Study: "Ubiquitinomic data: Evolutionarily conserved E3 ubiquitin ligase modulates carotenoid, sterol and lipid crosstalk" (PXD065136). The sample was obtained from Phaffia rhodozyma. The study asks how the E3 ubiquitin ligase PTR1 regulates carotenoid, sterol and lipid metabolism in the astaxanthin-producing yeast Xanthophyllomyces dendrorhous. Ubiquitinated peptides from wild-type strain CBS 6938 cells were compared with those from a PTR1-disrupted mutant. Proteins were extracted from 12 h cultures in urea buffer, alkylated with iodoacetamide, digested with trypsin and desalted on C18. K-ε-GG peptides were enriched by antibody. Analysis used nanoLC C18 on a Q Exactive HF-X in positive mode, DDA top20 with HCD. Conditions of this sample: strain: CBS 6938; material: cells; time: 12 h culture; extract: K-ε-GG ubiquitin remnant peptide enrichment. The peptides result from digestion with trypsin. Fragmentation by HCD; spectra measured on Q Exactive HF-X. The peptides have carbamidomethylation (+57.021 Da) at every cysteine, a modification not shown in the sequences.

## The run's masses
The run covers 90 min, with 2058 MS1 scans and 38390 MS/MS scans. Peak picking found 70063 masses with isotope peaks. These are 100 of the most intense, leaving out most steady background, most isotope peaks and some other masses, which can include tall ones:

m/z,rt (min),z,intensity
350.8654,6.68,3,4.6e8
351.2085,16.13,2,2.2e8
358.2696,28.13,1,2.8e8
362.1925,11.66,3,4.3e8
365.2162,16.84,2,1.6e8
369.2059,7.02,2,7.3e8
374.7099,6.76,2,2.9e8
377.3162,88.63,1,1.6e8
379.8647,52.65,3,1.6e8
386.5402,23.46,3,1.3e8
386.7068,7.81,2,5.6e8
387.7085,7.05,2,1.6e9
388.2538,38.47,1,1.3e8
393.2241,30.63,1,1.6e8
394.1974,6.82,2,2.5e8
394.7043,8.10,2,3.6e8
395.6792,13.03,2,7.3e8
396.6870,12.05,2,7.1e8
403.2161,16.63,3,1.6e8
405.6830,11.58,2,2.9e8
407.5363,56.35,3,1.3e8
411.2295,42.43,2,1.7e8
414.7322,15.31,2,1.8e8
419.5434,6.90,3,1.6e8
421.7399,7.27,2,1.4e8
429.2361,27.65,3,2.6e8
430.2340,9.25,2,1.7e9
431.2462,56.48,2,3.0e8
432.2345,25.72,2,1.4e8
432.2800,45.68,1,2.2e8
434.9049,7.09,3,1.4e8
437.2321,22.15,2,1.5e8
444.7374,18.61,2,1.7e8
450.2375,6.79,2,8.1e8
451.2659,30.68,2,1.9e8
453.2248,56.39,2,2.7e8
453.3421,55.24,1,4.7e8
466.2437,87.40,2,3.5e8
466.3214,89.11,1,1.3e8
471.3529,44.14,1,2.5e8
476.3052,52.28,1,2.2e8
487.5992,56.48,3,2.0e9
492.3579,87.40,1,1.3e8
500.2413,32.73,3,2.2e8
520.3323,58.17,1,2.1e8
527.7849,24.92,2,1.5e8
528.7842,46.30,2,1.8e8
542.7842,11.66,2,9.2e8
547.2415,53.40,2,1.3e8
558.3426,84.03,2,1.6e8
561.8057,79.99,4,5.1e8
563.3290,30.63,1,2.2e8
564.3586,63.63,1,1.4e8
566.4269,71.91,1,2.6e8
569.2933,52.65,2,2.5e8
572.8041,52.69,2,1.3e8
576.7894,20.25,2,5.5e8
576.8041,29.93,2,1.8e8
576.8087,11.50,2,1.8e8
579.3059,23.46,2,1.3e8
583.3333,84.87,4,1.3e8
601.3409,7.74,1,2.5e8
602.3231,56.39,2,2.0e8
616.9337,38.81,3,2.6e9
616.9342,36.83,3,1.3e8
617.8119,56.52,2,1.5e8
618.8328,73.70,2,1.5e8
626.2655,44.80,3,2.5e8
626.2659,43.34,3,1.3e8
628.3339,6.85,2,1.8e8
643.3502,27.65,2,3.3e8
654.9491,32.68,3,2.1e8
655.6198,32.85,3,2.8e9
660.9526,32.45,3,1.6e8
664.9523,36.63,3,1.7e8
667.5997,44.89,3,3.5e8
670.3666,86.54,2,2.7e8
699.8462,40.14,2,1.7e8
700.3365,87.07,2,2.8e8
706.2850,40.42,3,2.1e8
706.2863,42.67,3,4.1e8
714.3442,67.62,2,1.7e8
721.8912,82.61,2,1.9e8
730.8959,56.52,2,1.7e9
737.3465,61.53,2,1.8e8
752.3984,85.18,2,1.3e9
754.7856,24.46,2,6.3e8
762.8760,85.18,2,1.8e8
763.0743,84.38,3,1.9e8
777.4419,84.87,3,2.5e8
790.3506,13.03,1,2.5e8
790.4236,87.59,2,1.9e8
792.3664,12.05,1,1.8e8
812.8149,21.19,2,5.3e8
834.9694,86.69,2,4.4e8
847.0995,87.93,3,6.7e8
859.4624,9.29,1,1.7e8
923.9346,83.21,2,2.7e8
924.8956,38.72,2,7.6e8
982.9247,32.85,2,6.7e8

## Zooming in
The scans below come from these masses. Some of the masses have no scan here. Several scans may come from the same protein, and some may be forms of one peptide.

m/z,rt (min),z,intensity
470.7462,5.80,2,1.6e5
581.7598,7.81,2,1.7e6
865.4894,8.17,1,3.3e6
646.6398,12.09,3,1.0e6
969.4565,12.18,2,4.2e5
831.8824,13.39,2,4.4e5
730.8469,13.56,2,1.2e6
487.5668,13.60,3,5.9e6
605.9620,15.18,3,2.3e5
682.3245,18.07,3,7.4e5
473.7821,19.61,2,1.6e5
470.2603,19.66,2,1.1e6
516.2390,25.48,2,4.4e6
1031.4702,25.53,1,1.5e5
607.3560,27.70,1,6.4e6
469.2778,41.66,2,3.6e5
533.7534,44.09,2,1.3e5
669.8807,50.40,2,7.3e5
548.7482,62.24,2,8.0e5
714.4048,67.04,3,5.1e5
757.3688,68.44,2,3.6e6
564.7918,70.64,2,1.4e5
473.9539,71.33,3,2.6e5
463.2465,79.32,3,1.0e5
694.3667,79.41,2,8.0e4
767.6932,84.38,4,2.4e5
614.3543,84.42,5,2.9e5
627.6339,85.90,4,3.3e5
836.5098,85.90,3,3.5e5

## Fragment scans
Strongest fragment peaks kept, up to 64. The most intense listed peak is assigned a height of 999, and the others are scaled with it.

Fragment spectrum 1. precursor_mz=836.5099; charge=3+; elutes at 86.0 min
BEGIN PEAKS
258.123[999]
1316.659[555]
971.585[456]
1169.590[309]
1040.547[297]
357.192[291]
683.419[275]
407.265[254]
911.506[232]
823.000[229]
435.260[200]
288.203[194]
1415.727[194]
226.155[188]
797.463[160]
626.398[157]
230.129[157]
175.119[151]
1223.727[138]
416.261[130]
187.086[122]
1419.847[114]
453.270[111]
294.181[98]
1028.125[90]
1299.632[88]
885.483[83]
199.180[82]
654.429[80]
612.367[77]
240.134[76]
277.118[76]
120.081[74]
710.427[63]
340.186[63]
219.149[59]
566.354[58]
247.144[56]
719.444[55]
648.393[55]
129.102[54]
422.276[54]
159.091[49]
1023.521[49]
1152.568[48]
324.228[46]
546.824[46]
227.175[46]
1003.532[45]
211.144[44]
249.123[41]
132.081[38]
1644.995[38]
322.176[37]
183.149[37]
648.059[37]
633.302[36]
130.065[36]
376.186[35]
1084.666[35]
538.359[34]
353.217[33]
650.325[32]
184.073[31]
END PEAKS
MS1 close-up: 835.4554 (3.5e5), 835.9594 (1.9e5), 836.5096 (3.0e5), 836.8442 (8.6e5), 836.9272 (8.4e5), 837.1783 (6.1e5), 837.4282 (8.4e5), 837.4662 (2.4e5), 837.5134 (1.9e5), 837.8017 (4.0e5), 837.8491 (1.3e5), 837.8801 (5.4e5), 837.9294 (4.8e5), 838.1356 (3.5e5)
Interpreted peaks: y1 +R 175.12; y6 654.43; y11 1223.73; y11(2+) 612.37; y13 +PV 1419.85; y13(2+) 710.43; y15 +PK 1645.00; y15(2+) 823.00; y18(2+) +PSI 971.59; y19(2+) +I 1028.13; y20(2+) +I 1084.67; b3 +EPI 340.19; b4 +I 453.27; b5 +I 566.35; b3-18 322.18; b4-18 435.26; a5 538.36; int. PVP 294.18; int. PII 324.23; int. PKPV 422.28; Imm-W 159.09
Likeliest peptide: EPIIIPSIPKPVPGWTKPIVIGR [0.90]
Looks chimeric with: AWVFEENNGPLQLR (2+), giving b2 258.12; y2 288.20; b3 357.19; y3 416.26; y5 626.40; b5 633.30; y6 683.42; y7 797.46; y8 911.51; y9 1040.55; y10 1169.59; y11 1316.66; y12 1415.73

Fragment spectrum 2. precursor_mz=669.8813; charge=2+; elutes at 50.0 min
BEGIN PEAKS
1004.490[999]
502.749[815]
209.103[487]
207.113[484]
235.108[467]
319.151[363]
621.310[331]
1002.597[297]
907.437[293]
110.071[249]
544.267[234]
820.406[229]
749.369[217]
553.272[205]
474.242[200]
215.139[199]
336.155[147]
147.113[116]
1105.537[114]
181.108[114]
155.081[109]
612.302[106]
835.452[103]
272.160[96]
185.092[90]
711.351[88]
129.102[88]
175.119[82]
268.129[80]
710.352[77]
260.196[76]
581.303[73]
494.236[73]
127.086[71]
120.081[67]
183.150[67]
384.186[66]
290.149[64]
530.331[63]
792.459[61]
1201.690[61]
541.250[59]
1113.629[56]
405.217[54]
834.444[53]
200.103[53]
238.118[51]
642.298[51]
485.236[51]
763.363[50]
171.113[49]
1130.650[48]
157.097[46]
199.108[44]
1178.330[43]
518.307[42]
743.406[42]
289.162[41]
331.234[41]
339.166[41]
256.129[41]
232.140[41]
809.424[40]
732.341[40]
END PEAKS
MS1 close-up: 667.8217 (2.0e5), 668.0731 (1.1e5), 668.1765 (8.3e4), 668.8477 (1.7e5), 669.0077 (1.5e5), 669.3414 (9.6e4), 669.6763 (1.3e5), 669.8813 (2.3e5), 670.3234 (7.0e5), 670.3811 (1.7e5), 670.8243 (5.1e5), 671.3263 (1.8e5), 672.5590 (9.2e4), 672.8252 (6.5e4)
Interpreted peaks: y1 +K 147.11; y2 +L 260.20; y3 +A 331.23; y5 +AQ 530.33; y7 +YV 792.46; y9 +PI 1002.60; y10 +Q 1130.65; y11 +A 1201.69; b2 +HA 209.10; b6 710.35; b7 +V 809.42; b7(2+) 405.22; y1-18 129.10; y10-17 1113.63; b3-18 319.15; a2 181.11; Imm-H 110.07
Likeliest peptide: HAQPIYVAQALK [0.99]

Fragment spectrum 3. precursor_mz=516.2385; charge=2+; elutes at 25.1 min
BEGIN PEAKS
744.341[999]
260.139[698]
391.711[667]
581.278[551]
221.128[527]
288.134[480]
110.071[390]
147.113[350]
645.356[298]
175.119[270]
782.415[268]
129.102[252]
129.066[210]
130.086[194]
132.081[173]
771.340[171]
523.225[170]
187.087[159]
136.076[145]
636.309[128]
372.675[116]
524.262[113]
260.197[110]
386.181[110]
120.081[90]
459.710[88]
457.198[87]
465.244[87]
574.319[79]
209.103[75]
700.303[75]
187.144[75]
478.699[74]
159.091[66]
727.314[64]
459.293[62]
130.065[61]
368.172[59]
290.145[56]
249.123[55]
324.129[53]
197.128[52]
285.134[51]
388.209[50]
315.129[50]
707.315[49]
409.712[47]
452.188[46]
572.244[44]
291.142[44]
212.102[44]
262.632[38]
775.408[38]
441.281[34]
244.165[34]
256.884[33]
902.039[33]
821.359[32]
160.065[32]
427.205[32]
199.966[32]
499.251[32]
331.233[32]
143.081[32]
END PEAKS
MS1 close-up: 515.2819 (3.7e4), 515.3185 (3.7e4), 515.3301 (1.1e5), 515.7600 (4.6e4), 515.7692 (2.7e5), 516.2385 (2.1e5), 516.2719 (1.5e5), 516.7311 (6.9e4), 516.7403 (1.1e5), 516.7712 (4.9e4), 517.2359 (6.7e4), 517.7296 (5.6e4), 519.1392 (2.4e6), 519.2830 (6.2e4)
Interpreted peaks: y1 +R 175.12; y2 +D 290.15; y3 +H 427.21; y4 +P 524.26; y4(2+) 262.63; y5 +G 581.28; y5(2+) 291.14; y6 +Y 744.34; y6(2+) 372.68; b2 +TW 288.13; y6-17 727.31; y7-17(2+) 457.20; a2 260.14; Imm-H 110.07; Imm-Y 136.08; Imm-W 159.09
Likeliest peptide: TWYGPHDR [0.99]

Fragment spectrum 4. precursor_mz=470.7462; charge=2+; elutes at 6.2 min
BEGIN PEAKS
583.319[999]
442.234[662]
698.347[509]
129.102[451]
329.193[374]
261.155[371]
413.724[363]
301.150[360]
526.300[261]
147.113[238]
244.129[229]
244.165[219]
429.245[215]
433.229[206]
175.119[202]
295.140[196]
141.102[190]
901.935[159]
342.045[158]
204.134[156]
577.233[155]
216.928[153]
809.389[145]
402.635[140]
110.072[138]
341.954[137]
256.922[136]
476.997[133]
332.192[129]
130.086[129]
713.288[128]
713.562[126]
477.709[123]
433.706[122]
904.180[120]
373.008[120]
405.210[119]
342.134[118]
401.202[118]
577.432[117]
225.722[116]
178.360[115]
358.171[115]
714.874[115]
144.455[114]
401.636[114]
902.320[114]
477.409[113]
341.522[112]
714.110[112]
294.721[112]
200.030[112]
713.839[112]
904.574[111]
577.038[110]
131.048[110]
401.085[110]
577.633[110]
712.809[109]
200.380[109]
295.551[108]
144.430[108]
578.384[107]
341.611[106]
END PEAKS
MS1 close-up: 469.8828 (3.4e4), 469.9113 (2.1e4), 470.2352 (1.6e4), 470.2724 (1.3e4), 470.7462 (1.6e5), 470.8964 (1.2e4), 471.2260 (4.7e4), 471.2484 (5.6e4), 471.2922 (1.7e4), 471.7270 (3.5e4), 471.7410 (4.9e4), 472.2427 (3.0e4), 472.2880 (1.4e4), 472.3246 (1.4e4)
Interpreted peaks: none made
Likeliest peptide: no confident match

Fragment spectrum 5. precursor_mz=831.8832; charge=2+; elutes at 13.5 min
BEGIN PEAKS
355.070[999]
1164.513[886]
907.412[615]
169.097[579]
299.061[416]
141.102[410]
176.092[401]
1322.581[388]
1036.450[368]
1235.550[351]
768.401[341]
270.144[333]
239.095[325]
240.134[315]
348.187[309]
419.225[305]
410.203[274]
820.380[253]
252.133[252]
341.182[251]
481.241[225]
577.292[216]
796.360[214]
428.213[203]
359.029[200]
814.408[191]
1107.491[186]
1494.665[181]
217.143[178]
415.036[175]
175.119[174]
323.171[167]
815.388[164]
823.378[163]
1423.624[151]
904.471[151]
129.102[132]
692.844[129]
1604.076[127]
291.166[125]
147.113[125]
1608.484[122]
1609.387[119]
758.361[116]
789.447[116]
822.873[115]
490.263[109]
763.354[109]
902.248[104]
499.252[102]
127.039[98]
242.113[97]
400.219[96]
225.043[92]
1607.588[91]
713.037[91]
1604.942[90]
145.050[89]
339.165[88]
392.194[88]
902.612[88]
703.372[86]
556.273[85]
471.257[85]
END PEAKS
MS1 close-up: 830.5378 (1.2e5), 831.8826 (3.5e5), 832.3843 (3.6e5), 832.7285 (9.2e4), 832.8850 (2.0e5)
Interpreted peaks: y1 +K 147.11; y3 +GS 291.17; y4 +G 348.19; y5 +A 419.23; y6 +A 490.26; y7 +S 577.29; y9 +GE 763.35; y10 +G 820.38; y11 +S 907.41; y12 +E 1036.45; y13 +A 1107.49; y14 +G 1164.51; y15 +A 1235.55; y16 +S 1322.58; y17 +T 1423.62; y18 +A 1494.67; y19(2+) +P 796.36; b2 +AP 169.10; b3 +A 240.13; b4 +T 341.18; b5 +S 428.21; b6 +A 499.25; b7 +G 556.27; y1-18 129.10; b4-18 323.17; b5-18 410.20; b6-18 481.24; a2 141.10; a5 400.22; a6 471.26; precursor-18(2+) 822.87; int. PAT-18 252.13; int. PAT 270.14; precursor-18(2+) isotope 823.38
Likeliest peptide: APATSAGAESGGESAAGGSK [0.99]

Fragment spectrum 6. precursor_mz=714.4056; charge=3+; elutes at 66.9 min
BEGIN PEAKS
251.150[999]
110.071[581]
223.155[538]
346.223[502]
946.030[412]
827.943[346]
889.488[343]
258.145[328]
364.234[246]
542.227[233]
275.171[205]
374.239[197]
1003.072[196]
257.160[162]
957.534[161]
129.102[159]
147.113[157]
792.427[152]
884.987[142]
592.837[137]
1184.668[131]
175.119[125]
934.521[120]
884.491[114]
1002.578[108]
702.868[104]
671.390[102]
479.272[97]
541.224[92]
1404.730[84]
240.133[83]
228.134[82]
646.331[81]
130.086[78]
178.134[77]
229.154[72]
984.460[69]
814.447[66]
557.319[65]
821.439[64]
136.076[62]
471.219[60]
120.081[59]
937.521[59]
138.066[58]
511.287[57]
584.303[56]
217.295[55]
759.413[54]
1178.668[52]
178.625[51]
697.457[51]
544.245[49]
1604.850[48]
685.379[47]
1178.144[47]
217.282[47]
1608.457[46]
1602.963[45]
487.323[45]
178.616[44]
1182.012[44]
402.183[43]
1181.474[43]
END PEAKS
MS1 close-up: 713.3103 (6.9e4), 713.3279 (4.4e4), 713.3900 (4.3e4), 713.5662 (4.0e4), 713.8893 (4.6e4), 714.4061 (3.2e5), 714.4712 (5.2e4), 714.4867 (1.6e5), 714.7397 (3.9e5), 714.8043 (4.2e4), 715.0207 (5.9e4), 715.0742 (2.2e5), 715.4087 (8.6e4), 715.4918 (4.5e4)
Interpreted peaks: y1 +K 147.11; y2 +Q 275.17; y3 +V 374.24; y4 +I 487.32; y9 957.53; y9(2+) 479.27; y16(2+) 889.49; y17(2+) +L 946.03; y18(2+) +L 1002.58; b2 +HL 251.15; b3 +L 364.23; b9(2+) 557.32; b10 +A 1184.67; b10(2+) 592.84; b14(2+) 792.43; b15(2+) +A 827.94; b16(2+) +I 884.49; y1-18 129.10; y1-17 130.09; y2-18 257.16; y2-17 258.15; y17-17(2+) 937.52; b3-18 346.22; a2 223.16; int. VQ 228.13; int. PSSQA 471.22; int. PSSQAI 584.30; Imm-H 110.07; b16(2+) isotope 884.99; y18(2+) isotope 1003.07
Likeliest peptide: HLLPNRPVWAPSSQAIVQK [0.99]

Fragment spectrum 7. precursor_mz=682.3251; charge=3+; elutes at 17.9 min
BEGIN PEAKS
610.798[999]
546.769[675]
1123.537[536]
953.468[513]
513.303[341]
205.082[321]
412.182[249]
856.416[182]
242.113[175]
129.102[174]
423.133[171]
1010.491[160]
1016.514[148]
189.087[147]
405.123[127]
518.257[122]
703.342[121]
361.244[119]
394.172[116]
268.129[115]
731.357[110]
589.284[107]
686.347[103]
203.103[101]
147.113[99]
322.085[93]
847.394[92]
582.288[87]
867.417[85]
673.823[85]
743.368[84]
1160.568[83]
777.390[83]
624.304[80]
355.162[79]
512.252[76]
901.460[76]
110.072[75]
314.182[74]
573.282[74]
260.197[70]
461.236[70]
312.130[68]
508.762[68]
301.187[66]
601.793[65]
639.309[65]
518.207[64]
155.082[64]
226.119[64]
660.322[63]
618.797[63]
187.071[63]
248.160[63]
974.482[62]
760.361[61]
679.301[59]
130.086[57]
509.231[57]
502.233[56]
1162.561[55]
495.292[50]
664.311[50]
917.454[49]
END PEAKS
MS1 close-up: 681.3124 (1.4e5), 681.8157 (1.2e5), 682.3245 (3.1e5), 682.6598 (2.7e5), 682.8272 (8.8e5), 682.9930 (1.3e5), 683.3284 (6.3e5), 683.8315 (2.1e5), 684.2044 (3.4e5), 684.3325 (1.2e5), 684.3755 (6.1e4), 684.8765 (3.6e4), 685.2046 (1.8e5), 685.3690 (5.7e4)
Interpreted peaks: y1 +K 147.11; y2 +T 248.16; y5 +PPA 513.30; y9 901.46; y18(2+) 867.42; y19(3+) +H 624.30; b3 +SSH 312.13; y1-18 129.10; y1-17 130.09; y3-18 301.19; y5-18 495.29; Imm-H 110.07
Likeliest peptide: SSHGYGSGPADKDSSVPPATK [0.90]

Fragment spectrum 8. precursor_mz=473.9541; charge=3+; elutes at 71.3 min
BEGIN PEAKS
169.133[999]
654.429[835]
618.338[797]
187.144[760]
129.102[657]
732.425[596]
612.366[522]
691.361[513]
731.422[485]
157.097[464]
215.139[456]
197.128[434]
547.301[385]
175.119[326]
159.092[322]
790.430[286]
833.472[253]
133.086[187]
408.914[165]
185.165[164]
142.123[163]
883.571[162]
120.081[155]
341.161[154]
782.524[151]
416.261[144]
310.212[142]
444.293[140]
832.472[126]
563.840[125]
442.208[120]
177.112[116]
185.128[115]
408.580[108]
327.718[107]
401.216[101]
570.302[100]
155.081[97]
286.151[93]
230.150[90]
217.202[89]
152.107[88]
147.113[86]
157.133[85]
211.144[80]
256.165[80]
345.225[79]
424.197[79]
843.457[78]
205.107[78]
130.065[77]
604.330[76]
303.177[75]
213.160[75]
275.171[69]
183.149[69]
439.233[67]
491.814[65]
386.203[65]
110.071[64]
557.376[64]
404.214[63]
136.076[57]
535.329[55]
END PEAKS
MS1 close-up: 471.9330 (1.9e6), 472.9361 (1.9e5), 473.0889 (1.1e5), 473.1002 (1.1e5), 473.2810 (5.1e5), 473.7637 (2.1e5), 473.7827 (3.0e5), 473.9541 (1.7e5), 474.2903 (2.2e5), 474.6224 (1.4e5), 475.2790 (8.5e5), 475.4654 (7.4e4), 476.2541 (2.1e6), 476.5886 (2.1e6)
Relative to scan 1, the neutral mass is about 1087.67 Da lighter. Recurring here: that scan's y1, y6 and y11(2+).
Interpreted peaks: y1 +R 175.12; y3 +IG 345.23; y4 +V 444.29; y5 +I 557.38; y6 +P 654.43; y6(2+) 327.72; y7 +K 782.52; y8 +T 883.57; y9(2+) +W 535.33; y10(2+) +G 563.84; y11(2+) +P 612.37; y11(3+) 408.58; b2 +PV 197.13; a2 169.13; int. PIV 310.21; int. PGW 341.16; int. PGWT 442.21; int. PGWTK 570.30; Imm-W 159.09
Likeliest peptide: PVPGWTKPIVIGR [0.99]

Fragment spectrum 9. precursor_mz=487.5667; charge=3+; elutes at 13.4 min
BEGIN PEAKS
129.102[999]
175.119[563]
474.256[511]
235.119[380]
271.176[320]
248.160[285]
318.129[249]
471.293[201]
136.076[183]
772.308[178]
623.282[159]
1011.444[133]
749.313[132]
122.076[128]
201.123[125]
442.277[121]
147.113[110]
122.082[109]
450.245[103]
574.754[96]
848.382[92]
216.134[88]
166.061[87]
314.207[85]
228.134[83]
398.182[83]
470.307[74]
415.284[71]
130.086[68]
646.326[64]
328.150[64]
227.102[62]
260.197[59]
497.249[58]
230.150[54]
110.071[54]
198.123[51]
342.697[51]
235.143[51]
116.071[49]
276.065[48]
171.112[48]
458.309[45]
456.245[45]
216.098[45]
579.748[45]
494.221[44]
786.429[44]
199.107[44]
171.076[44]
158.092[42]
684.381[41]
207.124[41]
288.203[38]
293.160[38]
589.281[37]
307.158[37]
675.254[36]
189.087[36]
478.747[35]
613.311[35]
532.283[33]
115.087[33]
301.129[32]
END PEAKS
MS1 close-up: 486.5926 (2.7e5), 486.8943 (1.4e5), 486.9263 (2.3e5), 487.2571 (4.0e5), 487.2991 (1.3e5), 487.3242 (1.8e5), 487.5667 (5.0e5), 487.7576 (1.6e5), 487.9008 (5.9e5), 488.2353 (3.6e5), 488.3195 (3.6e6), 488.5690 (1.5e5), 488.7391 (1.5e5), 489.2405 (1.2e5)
Interpreted peaks: y1 +K 147.11; y2 +T 248.16; y4 +PE 474.26; y5 +D 589.28; y6 +C 749.31; y7 +V 848.38; y8 +Y 1011.44; y9(2+) +H 574.75; y10(2+) +P 623.28; b2 +SK 216.13; b4 +PH 450.25; b5 +Y 613.31; b5(2+) 307.16; b8(2+) +VCD 494.22; y1-18 129.10; y1-17 130.09; y2-18 230.15; y2-17(2+) 116.07; y4-18 456.25; b2-18 198.12; b2-17 199.11; int. PET 328.15; int. PHY 398.18; int. PHYV 497.25; int. PHYVCD 772.31; Imm-H 110.07; Imm-Y 136.08
Likeliest peptide: SKPHYVCDPETK [0.99]

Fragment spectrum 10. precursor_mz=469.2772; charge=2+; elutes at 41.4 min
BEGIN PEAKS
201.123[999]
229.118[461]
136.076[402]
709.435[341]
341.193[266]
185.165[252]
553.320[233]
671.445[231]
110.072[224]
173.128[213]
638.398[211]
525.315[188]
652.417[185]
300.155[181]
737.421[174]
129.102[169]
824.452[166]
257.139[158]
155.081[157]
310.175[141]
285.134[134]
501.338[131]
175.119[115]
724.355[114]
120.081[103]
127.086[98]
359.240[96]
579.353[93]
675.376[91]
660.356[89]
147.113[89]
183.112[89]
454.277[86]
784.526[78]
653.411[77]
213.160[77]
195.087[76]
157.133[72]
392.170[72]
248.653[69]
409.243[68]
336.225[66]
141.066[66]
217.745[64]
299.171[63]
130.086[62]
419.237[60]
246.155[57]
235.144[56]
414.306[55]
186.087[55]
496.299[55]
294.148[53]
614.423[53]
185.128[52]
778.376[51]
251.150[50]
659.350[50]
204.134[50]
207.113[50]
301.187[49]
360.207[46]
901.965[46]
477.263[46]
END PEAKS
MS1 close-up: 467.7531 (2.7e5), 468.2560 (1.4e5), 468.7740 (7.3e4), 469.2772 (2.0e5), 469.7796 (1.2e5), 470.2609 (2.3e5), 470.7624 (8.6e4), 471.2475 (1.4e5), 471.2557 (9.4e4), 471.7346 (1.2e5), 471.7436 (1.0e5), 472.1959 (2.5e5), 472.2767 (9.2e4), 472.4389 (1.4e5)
Interpreted peaks: y1 +K 147.11; y2 +G 204.13; y3 +H 341.19; y4 +I 454.28; y5 +A 525.32; y6 +L 638.40; y7 +A 709.44; b2 +DL 229.12; b3 +A 300.16; y1-18 129.10; y1-17 130.09; b6-18 579.35; a2 201.12; Imm-H 110.07
Likeliest peptide: DLALAIHGK [0.99]

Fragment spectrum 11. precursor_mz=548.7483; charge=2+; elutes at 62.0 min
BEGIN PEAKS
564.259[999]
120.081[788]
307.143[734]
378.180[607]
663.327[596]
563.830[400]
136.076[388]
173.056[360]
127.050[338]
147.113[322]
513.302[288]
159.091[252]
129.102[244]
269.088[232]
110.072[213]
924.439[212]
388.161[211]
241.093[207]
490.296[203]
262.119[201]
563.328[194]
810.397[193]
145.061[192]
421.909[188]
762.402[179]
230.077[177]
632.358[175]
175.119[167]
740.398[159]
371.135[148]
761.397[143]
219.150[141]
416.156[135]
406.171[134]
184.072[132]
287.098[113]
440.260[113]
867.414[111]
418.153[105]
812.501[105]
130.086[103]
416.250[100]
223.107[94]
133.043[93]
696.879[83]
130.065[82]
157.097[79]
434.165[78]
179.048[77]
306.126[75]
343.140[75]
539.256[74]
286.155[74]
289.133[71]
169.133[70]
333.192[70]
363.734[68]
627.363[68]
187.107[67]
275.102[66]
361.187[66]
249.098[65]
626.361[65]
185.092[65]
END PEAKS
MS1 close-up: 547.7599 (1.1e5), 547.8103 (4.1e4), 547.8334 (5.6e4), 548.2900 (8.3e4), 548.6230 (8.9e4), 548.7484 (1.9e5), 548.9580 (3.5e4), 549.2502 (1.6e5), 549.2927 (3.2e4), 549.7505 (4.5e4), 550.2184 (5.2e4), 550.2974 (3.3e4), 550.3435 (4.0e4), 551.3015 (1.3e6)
Interpreted peaks: y1 +K 147.11; y2 +C 307.14; y3 +A 378.18; y4 +W 564.26; y5 +V 663.33; y6 +F 810.40; y7 +G 867.41; y8 +G 924.44; b2 +GD 173.06; b3 +G 230.08; b4 +G 287.10; b5 +F 434.17; y1-18 129.10; y1-17 130.09; y2-18 289.13; b4-18 269.09; b5-18 416.16; a2 145.06; a5 406.17; int. GGF 262.12; int. VW 286.16; int. GGFV 361.19; int. WAC 418.15; Imm-F 120.08; Imm-C(cam) 133.04; Imm-W 159.09
Likeliest peptide: GDGGFVWACK [0.99]

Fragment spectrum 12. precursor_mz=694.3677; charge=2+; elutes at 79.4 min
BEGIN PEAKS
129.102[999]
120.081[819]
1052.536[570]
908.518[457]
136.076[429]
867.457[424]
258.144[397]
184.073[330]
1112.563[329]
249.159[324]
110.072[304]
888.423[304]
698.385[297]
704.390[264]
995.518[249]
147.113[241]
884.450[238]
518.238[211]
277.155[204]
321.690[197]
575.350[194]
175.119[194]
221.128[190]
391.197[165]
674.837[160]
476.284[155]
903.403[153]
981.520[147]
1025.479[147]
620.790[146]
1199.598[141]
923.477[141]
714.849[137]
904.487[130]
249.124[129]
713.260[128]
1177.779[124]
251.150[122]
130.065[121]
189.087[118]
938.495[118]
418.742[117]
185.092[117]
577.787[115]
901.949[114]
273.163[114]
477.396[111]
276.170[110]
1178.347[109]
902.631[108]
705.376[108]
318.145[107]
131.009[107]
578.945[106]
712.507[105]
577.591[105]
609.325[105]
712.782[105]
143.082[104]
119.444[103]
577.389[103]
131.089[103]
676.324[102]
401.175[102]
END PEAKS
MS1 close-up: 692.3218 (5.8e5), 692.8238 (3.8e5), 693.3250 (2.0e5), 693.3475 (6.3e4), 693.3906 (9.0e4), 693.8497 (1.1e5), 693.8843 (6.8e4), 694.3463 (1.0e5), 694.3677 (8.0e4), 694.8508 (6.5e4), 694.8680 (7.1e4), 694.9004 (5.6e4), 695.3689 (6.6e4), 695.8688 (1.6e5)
Interpreted peaks: y1 +K 147.11; y5 609.33; y7 +FQ 884.45; b2 +FK 276.17; b3 +D 391.20; y1-18 129.10; y2-18 258.14; Imm-F 120.08; Imm-Y 136.08
Likeliest peptide: FKDIFQGIYEK [0.90]

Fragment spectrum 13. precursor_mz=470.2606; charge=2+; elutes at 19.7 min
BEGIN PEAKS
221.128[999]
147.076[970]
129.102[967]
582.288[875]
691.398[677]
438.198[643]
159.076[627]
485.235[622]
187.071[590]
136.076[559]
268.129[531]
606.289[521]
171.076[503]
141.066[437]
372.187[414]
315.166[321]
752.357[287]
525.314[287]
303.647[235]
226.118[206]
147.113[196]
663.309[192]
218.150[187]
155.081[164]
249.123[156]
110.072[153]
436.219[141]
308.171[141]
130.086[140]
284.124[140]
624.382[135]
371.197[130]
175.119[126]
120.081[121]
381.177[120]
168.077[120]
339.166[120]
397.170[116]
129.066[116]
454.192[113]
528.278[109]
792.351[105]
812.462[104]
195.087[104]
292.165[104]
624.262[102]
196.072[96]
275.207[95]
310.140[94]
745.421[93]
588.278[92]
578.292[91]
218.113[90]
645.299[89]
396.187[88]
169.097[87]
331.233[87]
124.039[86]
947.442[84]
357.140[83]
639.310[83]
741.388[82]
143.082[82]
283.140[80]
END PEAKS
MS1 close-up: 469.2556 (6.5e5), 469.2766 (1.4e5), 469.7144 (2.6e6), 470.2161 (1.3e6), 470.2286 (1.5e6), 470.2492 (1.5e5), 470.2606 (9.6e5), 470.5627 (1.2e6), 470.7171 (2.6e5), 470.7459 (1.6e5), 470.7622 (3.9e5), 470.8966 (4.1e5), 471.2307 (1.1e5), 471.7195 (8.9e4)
Interpreted peaks: y1 +K 147.11; y2 +K 275.21; y6 691.40; b2 +TF 249.12; y1-18 129.10; y1-17 130.09; a2 221.13; Imm-F 120.08
Likeliest peptide: TFSESLKK [0.90]

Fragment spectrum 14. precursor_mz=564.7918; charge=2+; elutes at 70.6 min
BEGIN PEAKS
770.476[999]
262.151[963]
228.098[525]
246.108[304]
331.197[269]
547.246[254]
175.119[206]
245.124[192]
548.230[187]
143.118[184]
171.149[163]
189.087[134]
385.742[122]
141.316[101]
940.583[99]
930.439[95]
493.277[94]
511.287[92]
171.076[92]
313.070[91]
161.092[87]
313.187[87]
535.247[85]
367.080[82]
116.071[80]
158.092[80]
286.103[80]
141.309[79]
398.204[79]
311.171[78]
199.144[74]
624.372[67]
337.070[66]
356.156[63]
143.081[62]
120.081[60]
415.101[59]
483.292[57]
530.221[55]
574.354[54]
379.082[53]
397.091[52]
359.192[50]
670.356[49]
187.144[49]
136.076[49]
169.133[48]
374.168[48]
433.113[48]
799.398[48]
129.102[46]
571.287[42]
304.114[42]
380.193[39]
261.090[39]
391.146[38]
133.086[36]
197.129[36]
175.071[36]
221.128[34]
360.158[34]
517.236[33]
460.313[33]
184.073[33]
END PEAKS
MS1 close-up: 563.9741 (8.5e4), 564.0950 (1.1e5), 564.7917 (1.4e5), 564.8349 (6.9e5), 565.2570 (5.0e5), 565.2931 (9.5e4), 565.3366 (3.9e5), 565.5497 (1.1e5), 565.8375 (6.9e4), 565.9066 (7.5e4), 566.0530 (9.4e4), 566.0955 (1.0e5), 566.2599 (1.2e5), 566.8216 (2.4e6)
Interpreted peaks: y4 571.29; y5 +V 670.36; y6 +E 799.40; y7 +M 930.44; b2 +VV 199.14; y1-18 129.10; a2 171.15; Imm-F 120.08; Imm-Y 136.08
Likeliest peptide: VVMEVYNFK [0.90]
Looks chimeric with: STGIPVNSLLK (2+), giving b2 189.09; b3 246.11; b4 359.19; y4 460.31; y5 574.35; y7 770.48; y9 940.58

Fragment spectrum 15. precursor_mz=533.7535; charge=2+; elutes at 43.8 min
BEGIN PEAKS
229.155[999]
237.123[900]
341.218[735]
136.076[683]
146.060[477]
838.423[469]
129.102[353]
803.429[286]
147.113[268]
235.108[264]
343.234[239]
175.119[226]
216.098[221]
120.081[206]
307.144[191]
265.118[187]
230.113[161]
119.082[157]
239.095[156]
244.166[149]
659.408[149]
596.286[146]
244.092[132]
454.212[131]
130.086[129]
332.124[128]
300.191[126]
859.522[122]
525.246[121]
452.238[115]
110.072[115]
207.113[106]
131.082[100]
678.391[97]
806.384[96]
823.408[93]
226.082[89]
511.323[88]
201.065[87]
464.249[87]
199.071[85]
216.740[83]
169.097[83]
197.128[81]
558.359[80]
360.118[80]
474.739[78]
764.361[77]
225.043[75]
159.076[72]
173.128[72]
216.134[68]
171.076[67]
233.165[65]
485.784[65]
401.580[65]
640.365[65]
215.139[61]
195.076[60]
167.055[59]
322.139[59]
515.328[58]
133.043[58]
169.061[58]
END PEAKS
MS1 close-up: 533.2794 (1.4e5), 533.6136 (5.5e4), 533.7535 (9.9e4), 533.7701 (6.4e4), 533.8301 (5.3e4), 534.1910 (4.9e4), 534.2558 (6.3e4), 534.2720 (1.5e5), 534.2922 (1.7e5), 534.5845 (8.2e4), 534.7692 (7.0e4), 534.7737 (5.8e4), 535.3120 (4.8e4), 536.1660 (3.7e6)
Interpreted peaks: y1 +K 147.11; y2 +C 307.14; y3 +F 454.21; y4 +A 525.25; y5 +A 596.29; y7 +NL 823.41; b2 +NE 244.09; y1-18 129.10; y1-17 130.09; y7-17 806.38; b2-18 226.08; a2 216.10; Imm-F 120.08; Imm-C(cam) 133.04
Likeliest peptide: NENLAAFCK [0.99]
Looks chimeric with: TYYEGLPPK (2+), giving y2 244.17; b2 265.12; y3 341.22; y5 511.32; y6 640.37; y7 803.43

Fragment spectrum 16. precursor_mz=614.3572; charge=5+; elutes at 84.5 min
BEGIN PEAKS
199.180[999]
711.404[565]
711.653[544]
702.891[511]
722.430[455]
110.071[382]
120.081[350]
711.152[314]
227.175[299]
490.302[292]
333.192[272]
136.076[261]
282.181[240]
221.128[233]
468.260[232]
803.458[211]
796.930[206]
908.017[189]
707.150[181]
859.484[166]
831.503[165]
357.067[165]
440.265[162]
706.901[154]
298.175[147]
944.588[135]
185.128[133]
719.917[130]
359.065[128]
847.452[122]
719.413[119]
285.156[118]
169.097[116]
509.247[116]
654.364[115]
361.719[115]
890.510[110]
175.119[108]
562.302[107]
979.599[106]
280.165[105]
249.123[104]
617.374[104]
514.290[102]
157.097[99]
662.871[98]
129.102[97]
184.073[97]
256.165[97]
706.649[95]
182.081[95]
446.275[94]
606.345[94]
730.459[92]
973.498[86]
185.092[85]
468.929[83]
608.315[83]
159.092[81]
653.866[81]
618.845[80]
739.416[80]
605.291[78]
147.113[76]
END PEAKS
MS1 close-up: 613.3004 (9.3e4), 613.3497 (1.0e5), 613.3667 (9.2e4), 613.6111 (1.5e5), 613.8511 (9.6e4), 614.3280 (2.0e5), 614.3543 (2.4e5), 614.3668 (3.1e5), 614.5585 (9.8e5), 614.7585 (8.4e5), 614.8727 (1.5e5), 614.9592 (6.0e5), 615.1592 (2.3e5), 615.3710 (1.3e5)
Interpreted peaks: y1 +R 175.12; y6 722.43; y6(2+) 361.72; y7 +H 859.48; y9(2+) +YT 562.30; y10(2+) +I 618.85; y11(2+) +A 654.36; y12(2+) +P 702.89; y12(3+) 468.93; y16(2+) 908.02; b2 +LI 227.18; b13(2+) 719.41; a2 199.18; int. IPS-18 280.17; int. LPA 282.18; int. IPS 298.18; Imm-H 110.07; Imm-Y 136.08; b13(2+) isotope 719.92
Likeliest peptide: LIPSLHTLIQHPSLLPAIYTHPHVITR [0.90]

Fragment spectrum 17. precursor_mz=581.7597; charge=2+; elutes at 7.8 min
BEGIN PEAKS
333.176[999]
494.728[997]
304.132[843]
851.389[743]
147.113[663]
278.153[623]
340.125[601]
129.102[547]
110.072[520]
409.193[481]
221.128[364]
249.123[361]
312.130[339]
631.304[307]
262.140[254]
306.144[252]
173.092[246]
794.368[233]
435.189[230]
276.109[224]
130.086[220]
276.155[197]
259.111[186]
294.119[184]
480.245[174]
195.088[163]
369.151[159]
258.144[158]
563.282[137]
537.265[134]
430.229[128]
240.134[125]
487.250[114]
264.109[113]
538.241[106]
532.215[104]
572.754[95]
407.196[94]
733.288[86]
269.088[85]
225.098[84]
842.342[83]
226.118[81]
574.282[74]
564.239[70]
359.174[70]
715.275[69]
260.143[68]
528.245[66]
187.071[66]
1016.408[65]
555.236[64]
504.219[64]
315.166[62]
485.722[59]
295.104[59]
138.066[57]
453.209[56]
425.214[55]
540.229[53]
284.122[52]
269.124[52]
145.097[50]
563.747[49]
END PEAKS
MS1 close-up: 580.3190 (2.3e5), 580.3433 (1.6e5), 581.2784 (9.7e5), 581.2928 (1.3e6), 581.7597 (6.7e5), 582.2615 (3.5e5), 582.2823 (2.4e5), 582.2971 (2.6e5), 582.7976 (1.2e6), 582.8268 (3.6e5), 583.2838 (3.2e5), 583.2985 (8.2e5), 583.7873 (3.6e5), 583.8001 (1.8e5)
Interpreted peaks: y1 +K 147.11; y2 +D 262.14; y3 +A 333.18; y4 +P 430.23; y5 +G 487.25; y6 +S 574.28; y7 +G 631.30; y8 +Y 794.37; y9 +G 851.39; y10(2+) +H 494.73; y11(2+) +S 538.24; b3 +SSH 312.13; b4 +G 369.15; b5 +Y 532.22; b8 +GSG 733.29; b11 +PAD 1016.41; y1-18 129.10; y1-17 130.09; y3-18 315.17; y10-18(2+) 485.72; b3-18 294.12; b8-18 715.28; a5 504.22; precursor-18(2+) 572.75; int. AD 187.07; int. HG 195.09; int. SH 225.10; int. GPA 226.12; int. PAD 284.12; Imm-H 110.07
Likeliest peptide: SSHGYGSGPADK [0.99]

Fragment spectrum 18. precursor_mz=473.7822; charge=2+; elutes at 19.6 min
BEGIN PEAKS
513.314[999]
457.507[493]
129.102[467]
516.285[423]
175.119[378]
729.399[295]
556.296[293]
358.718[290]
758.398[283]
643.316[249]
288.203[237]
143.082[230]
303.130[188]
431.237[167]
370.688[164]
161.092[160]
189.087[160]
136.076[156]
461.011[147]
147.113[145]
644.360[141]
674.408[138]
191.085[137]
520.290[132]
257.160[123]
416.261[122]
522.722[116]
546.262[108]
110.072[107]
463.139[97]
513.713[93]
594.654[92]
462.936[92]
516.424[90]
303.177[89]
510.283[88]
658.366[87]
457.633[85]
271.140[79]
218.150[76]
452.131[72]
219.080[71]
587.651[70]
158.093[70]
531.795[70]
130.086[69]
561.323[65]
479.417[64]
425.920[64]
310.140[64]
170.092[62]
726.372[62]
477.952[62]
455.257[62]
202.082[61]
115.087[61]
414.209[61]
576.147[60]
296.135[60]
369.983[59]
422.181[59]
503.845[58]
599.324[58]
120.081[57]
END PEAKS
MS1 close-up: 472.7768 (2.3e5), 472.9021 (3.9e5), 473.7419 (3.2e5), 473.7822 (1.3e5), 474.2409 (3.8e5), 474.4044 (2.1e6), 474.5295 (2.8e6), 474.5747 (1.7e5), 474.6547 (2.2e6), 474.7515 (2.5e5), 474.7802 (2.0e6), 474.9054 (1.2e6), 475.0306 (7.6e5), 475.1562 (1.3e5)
Interpreted peaks: none made
Likeliest peptide: none found

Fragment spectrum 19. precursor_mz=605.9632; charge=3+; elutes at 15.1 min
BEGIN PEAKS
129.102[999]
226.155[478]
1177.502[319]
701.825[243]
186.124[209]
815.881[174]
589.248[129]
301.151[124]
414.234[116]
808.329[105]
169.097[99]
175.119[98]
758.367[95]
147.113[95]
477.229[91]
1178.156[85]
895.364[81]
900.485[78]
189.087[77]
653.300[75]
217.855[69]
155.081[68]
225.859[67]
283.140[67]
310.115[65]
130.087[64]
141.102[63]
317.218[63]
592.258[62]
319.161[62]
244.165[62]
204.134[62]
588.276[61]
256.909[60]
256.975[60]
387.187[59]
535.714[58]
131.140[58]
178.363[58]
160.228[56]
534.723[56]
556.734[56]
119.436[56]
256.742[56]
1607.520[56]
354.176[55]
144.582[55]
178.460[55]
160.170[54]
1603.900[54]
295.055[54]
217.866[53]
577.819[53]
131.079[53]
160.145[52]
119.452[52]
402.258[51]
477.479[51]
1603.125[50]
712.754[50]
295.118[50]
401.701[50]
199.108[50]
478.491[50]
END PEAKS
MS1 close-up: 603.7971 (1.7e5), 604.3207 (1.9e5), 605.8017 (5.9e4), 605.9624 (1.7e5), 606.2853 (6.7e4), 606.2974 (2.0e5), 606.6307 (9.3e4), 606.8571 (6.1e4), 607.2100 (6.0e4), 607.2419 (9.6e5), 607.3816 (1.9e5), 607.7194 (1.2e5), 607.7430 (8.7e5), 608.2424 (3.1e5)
Interpreted peaks: y1 +K 147.11; y3 +GD 319.16; y5 +SA 477.23; y6 +D 592.26; y8 +SE 808.33; y9 +S 895.36; y12 +PNA 1177.50; y12(2+) 589.25; y13(2+) +K 653.30; y14(2+) +P 701.83; y15(2+) +L 758.37; y16(2+) +D 815.88; b2 +GK 186.12; b3 +D 301.15; b4 +L 414.23; y1-18 129.10; y1-17 130.09; b2-17 169.10; b3-18 283.14; b4-17(2+) 199.11
Likeliest peptide: GKDLPKPNASSEDSAGDK [0.99]

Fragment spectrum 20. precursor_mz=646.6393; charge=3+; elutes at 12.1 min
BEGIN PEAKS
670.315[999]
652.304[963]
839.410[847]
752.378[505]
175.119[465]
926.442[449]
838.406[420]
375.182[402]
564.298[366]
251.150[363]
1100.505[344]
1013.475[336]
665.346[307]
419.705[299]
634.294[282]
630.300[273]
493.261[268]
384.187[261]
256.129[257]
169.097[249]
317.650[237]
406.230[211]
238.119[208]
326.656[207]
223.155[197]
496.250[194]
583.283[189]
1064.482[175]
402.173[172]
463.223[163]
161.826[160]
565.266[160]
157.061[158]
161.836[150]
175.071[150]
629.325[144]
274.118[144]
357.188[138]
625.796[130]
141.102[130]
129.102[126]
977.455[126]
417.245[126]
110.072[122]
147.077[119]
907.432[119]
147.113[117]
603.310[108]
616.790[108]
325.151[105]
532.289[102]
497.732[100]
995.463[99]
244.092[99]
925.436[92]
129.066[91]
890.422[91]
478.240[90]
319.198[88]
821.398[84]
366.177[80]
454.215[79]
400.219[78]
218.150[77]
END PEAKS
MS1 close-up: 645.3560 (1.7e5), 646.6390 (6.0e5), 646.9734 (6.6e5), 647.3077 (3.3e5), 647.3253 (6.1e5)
Interpreted peaks: y1 +K 147.11; y2 +A 218.15; y3 +T 319.20; y4 +S 406.23; y5 +S 493.26; y6 +A 564.30; y7 +T 665.35; y8 +S 752.38; y9 +S 839.41; y10 +S 926.44; y11 +S 1013.48; y12 +S 1100.51; b2 +HL 251.15; b5 +SSA 496.25; b6 +S 583.28; b7 +S 670.32; b8(2+) +P 384.19; b9 +A 838.41; b9(2+) 419.71; b10 +S 925.44; b10(2+) 463.22; y1-18 129.10; y9-18 821.40; y11-18 995.46; y14-18(2+) 625.80; b5-18 478.24; b6-18 565.27; b7-18 652.30; b7-18(2+) 326.66; b8-18(2+) 375.18; b10-18 907.43; b10-18(2+) 454.22; b11-18(2+) 497.73; a2 223.16; int. PA-28 141.10; int. SS-28 147.08; int. SS-18 157.06; int. PA 169.10; int. SS 175.07; int. SPA-18 238.12; int. SPA 256.13; Imm-H 110.07
Likeliest peptide: HLSSASSPASSSSSTASSTAK [0.99]

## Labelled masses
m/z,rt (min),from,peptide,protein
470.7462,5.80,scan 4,unassigned,-
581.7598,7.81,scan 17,SSHGYGSGPADK,Uncharacterized protein (A0A0F7SFN7)
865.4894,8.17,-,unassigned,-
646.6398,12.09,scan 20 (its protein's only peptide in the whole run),HLSSASSPASSSSSTASSTAK,Uncharacterized conserved protein (A0A0F7SNM7) (rests on one peptide)
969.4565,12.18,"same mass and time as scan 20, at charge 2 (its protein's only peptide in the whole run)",HLSSASSPASSSSSTASSTAK,Uncharacterized conserved protein (A0A0F7SNM7) (rests on one peptide)
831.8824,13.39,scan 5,APATSAGAESGGESAAGGSK,Uncharacterized protein (A0A0F7SFN7)
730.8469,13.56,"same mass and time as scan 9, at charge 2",SKPHYVCDPETK,Uncharacterized protein (A0A0F7SFN7)
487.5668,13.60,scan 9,SKPHYVCDPETK,Uncharacterized protein (A0A0F7SFN7)
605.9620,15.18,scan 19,GKDLPKPNASSEDSAGDK,Uncharacterized protein (A0A0F7SFN7)
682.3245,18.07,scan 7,SSHGYGSGPADKDSSVPPATK,Uncharacterized protein (A0A0F7SFN7)
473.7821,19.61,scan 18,unassigned,-
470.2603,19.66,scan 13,TFSESLKK,"Filamentous baseplate protein Ligatin, contains PUA domain (A0A0F7SGV7)"
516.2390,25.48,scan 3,TWYGPHDR,"Mannosyltransferase 1, CMT1 (A0A0F7SF22)"
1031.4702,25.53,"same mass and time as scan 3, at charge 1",TWYGPHDR,"Mannosyltransferase 1, CMT1 (A0A0F7SF22)"
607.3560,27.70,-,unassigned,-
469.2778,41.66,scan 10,DLALAIHGK,isocitrate dehydrogenase (NADP(+)) (A0A0F7SID6)
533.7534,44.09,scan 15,NENLAAFCK,isocitrate dehydrogenase (NADP(+)) (A0A0F7SID6)
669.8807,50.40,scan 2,HAQPIYVAQALK,"Mannosyltransferase 1, CMT1 (A0A0F7SF22)"
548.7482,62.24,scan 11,GDGGFVWACK,isocitrate dehydrogenase (NADP(+)) (A0A0F7SID6)
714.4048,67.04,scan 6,HLLPNRPVWAPSSQAIVQK,"Filamentous baseplate protein Ligatin, contains PUA domain (A0A0F7SGV7)"
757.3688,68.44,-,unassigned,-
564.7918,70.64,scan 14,VVMEVYNFK,isocitrate dehydrogenase (NADP(+)) (A0A0F7SID6)
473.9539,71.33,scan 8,PVPGWTKPIVIGR,isocitrate dehydrogenase (NADP(+)) (A0A0F7SID6)
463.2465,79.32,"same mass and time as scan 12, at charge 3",FKDIFQGIYEK,isocitrate dehydrogenase (NADP(+)) (A0A0F7SID6)
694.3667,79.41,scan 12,FKDIFQGIYEK,isocitrate dehydrogenase (NADP(+)) (A0A0F7SID6)
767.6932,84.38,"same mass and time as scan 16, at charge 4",LIPSLHTLIQHPSLLPAIYTHPHVITR,"Filamentous baseplate protein Ligatin, contains PUA domain (A0A0F7SGV7)"
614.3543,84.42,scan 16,LIPSLHTLIQHPSLLPAIYTHPHVITR,"Filamentous baseplate protein Ligatin, contains PUA domain (A0A0F7SGV7)"
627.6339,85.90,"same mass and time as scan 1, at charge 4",EPIIIPSIPKPVPGWTKPIVIGR,isocitrate dehydrogenase (NADP(+)) (A0A0F7SID6)
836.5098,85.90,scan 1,EPIIIPSIPKPVPGWTKPIVIGR,isocitrate dehydrogenase (NADP(+)) (A0A0F7SID6)

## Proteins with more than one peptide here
- Scans 1, 8, 10, 11, 12, 14 and 15: 7 peptides of isocitrate dehydrogenase (NADP(+)) (A0A0F7SID6, Phaffia rhodozyma). These scans cover residues 796-818, 851-859, 908-918, 946-955, 1034-1042 and 1061-1069 of its 1099 residues.
- Scans 2 and 3: 2 peptides of Mannosyltransferase 1, CMT1 (A0A0F7SF22, Phaffia rhodozyma). These scans cover residues 93-104 and 462-469 of its 531 residues.
- Scans 5, 7, 9, 17 and 19: 5 peptides of Uncharacterized protein (A0A0F7SFN7, Phaffia rhodozyma). These scans cover residues 32-52 and 75-124 of its 139 residues.
- Scans 6, 13 and 16: 3 peptides of Filamentous baseplate protein Ligatin, contains PUA domain (A0A0F7SGV7, Phaffia rhodozyma). These scans cover residues 351-377, 549-567 and 781-788 of its 840 residues.